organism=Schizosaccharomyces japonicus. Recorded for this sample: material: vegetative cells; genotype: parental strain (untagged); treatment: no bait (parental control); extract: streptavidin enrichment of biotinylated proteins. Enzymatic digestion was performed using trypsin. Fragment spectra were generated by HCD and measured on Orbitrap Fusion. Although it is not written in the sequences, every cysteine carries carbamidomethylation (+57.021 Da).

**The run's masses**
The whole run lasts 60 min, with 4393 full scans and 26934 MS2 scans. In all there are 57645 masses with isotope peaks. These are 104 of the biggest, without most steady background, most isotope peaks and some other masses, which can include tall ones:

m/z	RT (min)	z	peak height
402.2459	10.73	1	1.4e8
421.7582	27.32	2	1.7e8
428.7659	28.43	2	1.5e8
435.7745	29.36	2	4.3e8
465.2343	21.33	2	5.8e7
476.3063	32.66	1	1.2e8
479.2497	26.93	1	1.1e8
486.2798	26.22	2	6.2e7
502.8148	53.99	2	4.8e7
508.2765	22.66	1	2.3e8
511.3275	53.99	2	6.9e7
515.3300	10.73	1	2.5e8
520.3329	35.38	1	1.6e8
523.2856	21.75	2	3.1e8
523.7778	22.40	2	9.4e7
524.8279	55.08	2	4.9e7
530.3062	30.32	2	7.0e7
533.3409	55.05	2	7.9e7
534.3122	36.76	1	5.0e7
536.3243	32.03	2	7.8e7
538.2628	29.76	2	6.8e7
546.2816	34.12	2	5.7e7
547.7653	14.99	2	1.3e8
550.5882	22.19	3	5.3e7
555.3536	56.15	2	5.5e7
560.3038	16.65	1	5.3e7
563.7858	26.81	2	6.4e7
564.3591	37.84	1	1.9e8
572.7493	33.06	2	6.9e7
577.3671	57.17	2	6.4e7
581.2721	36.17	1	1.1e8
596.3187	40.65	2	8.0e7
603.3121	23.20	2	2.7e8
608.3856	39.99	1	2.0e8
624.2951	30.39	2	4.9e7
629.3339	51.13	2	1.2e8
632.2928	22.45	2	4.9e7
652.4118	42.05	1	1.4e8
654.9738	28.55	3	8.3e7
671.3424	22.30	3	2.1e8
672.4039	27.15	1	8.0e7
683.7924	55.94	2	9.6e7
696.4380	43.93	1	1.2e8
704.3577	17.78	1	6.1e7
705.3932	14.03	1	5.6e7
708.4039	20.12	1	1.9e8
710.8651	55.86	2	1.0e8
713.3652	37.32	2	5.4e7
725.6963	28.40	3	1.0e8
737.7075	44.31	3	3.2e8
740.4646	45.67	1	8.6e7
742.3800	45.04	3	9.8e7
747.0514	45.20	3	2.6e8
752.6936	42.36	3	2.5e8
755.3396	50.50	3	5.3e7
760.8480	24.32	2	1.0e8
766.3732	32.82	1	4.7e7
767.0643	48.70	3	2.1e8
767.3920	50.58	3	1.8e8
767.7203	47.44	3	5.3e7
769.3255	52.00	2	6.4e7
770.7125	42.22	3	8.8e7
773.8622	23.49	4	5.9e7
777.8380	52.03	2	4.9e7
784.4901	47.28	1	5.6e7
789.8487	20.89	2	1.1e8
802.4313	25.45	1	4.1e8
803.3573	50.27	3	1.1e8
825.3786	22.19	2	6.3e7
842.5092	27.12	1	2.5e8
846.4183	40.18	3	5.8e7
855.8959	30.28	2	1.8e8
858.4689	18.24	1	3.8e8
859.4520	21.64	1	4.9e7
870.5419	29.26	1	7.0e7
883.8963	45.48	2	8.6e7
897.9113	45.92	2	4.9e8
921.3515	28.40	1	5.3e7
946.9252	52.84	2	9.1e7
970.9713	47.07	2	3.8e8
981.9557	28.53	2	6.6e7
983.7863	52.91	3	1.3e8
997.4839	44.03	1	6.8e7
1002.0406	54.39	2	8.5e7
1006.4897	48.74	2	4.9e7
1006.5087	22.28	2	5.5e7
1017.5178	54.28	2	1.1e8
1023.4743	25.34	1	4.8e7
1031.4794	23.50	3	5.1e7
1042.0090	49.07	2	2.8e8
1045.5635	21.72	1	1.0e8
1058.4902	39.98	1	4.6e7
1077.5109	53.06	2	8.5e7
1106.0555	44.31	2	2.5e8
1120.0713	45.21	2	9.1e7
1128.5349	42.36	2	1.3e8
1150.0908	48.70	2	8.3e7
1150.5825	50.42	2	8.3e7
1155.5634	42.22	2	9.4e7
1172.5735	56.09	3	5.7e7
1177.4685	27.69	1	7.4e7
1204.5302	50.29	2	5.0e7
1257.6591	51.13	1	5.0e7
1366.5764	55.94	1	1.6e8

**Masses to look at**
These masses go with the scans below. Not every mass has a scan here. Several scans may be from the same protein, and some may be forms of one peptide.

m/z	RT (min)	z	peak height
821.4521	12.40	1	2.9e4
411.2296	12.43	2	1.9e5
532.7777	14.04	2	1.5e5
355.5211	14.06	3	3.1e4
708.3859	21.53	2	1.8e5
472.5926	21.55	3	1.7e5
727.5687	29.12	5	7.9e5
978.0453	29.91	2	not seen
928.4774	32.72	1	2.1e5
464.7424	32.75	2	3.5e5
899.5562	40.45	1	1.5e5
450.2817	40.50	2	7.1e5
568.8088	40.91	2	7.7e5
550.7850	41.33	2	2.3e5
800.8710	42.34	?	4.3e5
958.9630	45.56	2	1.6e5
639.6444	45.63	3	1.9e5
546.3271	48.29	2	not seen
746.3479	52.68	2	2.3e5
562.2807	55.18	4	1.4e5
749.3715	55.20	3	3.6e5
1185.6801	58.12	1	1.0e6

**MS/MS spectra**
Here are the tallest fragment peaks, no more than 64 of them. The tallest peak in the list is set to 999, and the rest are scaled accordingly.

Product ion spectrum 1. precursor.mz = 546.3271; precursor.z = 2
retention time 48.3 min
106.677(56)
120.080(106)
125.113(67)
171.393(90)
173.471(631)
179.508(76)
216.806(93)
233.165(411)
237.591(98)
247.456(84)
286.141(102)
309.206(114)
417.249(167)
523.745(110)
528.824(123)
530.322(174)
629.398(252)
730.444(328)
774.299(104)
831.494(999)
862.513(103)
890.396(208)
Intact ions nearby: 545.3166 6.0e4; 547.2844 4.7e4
Assignment: FLTTVLLER
Conf.: 99%
What each peak is: 417.25 is y3, 530.32 is y4, 629.40 is y5, 730.44 is y6, 831.49 is y7, 233.17 is a2, 120.08 is imm F

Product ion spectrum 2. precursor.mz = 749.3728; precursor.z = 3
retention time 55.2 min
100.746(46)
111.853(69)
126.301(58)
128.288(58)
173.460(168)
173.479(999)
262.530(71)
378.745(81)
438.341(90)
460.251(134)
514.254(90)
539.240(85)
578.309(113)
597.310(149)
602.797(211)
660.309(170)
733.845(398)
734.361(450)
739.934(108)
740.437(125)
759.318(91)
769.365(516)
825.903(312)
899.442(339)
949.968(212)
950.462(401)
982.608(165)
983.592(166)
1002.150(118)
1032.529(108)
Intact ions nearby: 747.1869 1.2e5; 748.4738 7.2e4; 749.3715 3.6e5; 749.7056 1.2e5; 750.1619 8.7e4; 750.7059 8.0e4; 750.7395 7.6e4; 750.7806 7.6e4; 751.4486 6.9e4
Assignment: FSLTFLAFDGDNALHHGVER
Conf.: 99%
What each peak is: 460.25 is y4, 597.31 is y5, 734.36 is y6, 1032.53 is y9, 602.80 is y11++, 660.31 is y12++, 733.85 is y13++, 769.37 is y14++, 825.90 is y15++, 899.44 is y16++, 949.97 is y17++, 950.46 is y17++ iso1

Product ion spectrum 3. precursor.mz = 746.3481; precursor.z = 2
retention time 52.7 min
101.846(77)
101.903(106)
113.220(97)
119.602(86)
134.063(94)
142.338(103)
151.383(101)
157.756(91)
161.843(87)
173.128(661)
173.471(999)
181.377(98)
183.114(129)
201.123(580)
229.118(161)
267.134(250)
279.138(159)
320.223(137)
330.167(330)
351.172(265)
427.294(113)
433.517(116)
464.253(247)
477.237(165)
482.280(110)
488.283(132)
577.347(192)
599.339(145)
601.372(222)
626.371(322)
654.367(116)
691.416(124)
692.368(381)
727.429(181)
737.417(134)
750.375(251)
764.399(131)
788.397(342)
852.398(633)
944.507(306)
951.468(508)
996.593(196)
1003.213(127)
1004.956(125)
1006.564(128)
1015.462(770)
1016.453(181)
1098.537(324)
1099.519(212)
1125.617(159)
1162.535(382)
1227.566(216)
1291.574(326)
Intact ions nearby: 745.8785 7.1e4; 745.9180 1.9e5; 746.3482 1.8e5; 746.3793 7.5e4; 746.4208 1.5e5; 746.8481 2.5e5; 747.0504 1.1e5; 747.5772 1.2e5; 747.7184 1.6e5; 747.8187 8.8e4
Assignment: SLEFYCDILGM[+15.9949]K
Conf.: 99%
What each peak is: 351.17 is y3, 464.25 is y4, 577.35 is y5, 692.37 is y6, 852.40 is y7, 1015.46 is y8, 1162.54 is y9, 1291.57 is y10, 201.12 is b2, 330.17 is b3, 477.24 is b4, 788.40 is y7-CH4SO, 951.47 is y8-CH4SO, 1098.54 is y9-CH4SO, 183.11 is b2-H2O, 173.13 is a2, 229.12 is internal DI

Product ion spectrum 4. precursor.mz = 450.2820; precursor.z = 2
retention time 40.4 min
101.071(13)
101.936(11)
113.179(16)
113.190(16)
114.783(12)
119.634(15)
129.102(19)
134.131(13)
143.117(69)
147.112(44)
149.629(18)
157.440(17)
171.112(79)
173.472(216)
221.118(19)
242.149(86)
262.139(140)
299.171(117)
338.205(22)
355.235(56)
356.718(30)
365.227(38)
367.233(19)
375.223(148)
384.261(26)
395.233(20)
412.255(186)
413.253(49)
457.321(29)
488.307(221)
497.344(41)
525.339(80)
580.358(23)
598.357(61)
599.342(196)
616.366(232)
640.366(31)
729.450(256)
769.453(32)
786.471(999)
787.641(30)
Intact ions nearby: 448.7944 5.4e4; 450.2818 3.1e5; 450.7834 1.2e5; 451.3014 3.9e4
Assignment: LGLQLIDK
Conf.: 99%
What each peak is: 147.11 is y1, 262.14 is y2, 375.22 is y3, 488.31 is y4, 616.37 is y5, 729.45 is y6, 365.23 is y6++, 786.47 is y7, 171.11 is b2, 412.26 is b4, 525.34 is b5, 129.10 is y1-H2O, 598.36 is y5-H2O, 599.34 is y5-NH3, 356.72 is y6-NH3++, 395.23 is b4-NH3, 143.12 is a2, 384.26 is a4, 497.34 is a5, 242.15 is internal LQ, 299.17 is internal GLQ, 355.24 is internal LQL, 101.07 is imm Q

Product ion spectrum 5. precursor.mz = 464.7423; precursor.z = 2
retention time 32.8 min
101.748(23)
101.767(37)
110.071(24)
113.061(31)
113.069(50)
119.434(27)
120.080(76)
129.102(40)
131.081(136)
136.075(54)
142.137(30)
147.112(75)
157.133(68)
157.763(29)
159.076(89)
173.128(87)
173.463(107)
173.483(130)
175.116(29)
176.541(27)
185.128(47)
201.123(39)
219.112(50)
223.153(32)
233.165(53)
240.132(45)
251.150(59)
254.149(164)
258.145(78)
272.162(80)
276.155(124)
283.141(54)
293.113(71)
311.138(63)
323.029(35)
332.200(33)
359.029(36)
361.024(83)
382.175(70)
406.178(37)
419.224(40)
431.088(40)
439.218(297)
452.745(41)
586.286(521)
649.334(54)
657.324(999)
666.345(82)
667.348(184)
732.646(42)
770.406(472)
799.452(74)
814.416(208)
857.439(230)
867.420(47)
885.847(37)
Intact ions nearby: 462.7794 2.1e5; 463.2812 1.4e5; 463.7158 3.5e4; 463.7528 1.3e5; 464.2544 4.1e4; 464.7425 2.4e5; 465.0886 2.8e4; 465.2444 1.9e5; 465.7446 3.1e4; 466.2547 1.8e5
Assignment: ASLAFYEK
Conf.: 99%
What each peak is: 147.11 is y1, 276.16 is y2, 439.22 is y3, 586.29 is y4, 657.32 is y5, 770.41 is y6, 857.44 is y7, 159.08 is b2, 272.16 is b3, 129.10 is y1-H2O, 258.15 is y2-H2O, 254.15 is b3-H2O, 131.08 is a2, 157.13 is internal LA-CO, 173.13 is internal SL-CO, 185.13 is internal LA, 201.12 is internal SL, 219.11 is internal AF, 293.11 is internal YE, 311.14 is internal FY, 382.18 is internal AFY, 120.08 is imm F, 136.08 is imm Y

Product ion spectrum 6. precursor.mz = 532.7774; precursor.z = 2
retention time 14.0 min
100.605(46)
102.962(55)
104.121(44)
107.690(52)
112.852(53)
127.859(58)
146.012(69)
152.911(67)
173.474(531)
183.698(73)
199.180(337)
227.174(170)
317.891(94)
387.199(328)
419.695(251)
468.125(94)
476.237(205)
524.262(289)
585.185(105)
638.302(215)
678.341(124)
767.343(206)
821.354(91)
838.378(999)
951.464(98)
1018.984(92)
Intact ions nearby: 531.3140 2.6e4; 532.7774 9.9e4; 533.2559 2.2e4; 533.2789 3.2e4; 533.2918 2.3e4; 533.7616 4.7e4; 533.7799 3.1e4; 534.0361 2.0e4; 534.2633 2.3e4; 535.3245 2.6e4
Assignment: LLAENHPDR
Conf.: 99%
What each peak is: 387.20 is y3, 524.26 is y4, 638.30 is y5, 767.34 is y6, 838.38 is y7, 419.70 is y7++, 951.46 is y8, 476.24 is y8++, 227.17 is b2, 821.35 is y7-NH3, 199.18 is a2

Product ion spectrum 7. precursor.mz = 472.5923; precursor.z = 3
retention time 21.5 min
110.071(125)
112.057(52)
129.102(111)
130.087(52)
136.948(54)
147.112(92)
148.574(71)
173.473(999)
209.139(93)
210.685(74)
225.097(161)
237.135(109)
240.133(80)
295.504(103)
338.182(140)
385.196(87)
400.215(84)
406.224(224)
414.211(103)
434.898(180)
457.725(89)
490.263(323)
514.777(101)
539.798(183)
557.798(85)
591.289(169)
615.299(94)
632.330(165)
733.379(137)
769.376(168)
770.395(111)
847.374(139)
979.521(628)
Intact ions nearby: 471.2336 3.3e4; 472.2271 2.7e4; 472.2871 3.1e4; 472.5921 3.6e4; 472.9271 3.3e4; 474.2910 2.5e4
Assignment: LSHVPLHQDIEK
Conf.: 90%
What each peak is: 147.11 is y1, 632.33 is y5, 385.20 is y6++, 979.52 is y8, 490.26 is y8++, 539.80 is y9++, 434.90 is y11+++, 338.18 is b3, 129.10 is y1-H2O, 130.09 is y1-NH3, 615.30 is y5-NH3, 591.29 is internal PLHQD, 110.07 is imm H

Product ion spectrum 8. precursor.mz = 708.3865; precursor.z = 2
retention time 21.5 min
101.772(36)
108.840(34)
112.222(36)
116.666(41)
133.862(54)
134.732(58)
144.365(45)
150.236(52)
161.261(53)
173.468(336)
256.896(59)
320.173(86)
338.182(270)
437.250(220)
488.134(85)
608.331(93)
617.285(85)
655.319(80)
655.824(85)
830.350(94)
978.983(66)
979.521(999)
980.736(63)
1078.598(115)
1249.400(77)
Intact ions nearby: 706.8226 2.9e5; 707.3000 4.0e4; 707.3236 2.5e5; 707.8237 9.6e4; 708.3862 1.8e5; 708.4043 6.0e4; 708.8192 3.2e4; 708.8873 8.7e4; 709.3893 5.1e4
Assignment: LSHVPLHQDIEK
Conf.: 90%
What each peak is: 979.52 is y8, 1078.60 is y9, 608.33 is y10++, 338.18 is b3, 437.25 is b4, 320.17 is b3-H2O

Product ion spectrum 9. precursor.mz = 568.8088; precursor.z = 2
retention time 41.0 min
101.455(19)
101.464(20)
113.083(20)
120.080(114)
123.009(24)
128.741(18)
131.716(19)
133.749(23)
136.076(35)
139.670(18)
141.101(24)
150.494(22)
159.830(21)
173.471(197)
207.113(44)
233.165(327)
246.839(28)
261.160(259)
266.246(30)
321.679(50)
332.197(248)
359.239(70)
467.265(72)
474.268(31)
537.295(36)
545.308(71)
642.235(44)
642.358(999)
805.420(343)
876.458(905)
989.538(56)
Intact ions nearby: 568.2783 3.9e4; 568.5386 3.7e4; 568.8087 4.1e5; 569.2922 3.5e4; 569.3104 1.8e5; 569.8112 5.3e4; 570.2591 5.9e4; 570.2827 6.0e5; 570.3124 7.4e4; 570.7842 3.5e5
Assignment: FLAYPADIAR
Conf.: 99%
What each peak is: 359.24 is y3, 474.27 is y4, 545.31 is y5, 642.36 is y6, 321.68 is y6++, 805.42 is y7, 876.46 is y8, 989.54 is y9, 261.16 is b2, 332.20 is b3, 233.17 is a2, 120.08 is imm F, 136.08 is imm Y

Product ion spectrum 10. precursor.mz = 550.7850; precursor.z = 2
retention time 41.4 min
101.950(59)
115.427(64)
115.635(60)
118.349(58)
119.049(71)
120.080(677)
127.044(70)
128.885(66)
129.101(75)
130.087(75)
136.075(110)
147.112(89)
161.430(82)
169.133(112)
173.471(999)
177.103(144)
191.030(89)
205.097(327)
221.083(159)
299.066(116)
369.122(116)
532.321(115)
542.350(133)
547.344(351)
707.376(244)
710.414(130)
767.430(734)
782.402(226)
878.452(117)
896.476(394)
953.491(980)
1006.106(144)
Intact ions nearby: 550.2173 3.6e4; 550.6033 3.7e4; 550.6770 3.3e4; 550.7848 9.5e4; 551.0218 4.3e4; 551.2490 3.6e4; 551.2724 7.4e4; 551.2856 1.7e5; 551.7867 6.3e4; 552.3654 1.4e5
Assignment: FGEGYSSLLK
Conf.: 99%
What each peak is: 147.11 is y1, 547.34 is y5, 710.41 is y6, 767.43 is y7, 896.48 is y8, 953.49 is y9, 205.10 is b2, 129.10 is y1-H2O, 130.09 is y1-NH3, 878.45 is y8-H2O, 177.10 is a2, 120.08 is imm F, 136.08 is imm Y

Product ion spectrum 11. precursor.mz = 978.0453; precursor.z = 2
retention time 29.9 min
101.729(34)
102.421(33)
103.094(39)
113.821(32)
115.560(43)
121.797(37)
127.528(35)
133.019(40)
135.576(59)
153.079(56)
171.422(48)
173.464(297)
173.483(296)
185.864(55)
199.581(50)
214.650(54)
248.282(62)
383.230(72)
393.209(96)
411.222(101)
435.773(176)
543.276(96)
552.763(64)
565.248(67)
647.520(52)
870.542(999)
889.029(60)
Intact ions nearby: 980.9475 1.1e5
Assignment: none found

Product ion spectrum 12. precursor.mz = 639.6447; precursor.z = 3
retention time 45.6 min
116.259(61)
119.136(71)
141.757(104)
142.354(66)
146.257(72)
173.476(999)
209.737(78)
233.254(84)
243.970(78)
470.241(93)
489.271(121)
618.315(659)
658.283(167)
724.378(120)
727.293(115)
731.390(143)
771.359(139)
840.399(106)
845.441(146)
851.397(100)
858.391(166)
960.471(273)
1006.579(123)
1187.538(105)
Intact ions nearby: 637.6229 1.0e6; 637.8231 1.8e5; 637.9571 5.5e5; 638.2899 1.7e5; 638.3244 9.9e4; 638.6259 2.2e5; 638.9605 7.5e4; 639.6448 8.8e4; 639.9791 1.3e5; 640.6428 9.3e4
Assignment: GFGHVCISVDNIEAAAEK
Conf.: 90%
What each peak is: 489.27 is y5, 618.32 is y6, 731.39 is y7, 845.44 is y8, 960.47 is y9, 658.28 is b6, 771.36 is b7, 858.39 is b8, 840.40 is b8-H2O, 470.24 is b9-H2O++

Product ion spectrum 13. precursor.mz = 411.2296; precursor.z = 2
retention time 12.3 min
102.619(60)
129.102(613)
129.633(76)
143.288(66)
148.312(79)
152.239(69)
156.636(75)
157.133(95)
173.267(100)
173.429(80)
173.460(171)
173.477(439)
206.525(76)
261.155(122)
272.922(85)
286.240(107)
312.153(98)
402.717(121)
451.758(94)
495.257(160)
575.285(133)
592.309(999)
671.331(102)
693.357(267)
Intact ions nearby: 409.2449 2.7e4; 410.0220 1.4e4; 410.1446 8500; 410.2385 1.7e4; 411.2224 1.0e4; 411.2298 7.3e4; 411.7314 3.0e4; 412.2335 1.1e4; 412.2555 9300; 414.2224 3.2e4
Assignment: KTPSFNK
Conf.: 98%
What each peak is: 261.16 is y2, 495.26 is y4, 592.31 is y5, 693.36 is y6, 129.10 is y1-H2O, 575.29 is y5-NH3, 402.72 is prec-NH3++

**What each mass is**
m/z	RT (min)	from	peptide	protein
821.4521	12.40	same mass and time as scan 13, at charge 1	KTPSFNK	glo1
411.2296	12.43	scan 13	KTPSFNK	glo1
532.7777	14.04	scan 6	LLAENHPDR	Phosphoglycerate mutase family protein (B6JWB1)
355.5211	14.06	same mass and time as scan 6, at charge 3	LLAENHPDR	Phosphoglycerate mutase family protein (B6JWB1)
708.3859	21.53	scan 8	LSHVPLHQDIEK	enp1
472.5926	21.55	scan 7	LSHVPLHQDIEK	enp1
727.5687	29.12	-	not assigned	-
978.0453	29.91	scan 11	not assigned	-
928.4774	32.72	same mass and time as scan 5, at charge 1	ASLAFYEK	glo1
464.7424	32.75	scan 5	ASLAFYEK	glo1
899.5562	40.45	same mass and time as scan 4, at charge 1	LGLQLIDK	glo1
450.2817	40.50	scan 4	LGLQLIDK	glo1
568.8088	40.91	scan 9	FLAYPADIAR	glo1
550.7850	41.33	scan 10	FGEGYSSLLK	Phosphoglycerate mutase family protein (B6JWB1)
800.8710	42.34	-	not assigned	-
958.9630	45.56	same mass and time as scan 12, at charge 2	GFGHVCISVDNIEAAAEK	glo1
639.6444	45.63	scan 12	GFGHVCISVDNIEAAAEK	glo1
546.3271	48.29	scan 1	FLTTVLLER	enp1
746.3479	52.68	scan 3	SLEFYCDILGM[+15.9949]K	glo1
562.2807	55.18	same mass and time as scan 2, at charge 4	FSLTFLAFDGDNALHHGVER	glo1
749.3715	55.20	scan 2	FSLTFLAFDGDNALHHGVER	glo1
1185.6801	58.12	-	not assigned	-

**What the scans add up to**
- Scans 1, 7 and 8: 2 peptides of Bystin family U3 and U14 snoRNA associated protein (enp1, B6JWX2). These scans cover residues 9-20 and 270-278 of its 458 residues.
- Scans 2, 3, 4, 5, 9, 12 and 13: 7 peptides of Lactoylglutathione lyase (glo1, B6K7L2). These scans cover residues 23-34, 46-65, 154-160, 177-192, 204-213 and 246-263 of its 300 residues.
- Scans 6 and 10: 2 peptides of Phosphoglycerate mutase family protein (SJAG_00685, B6JWB1). These scans cover residues 99-117 of its 210 residues.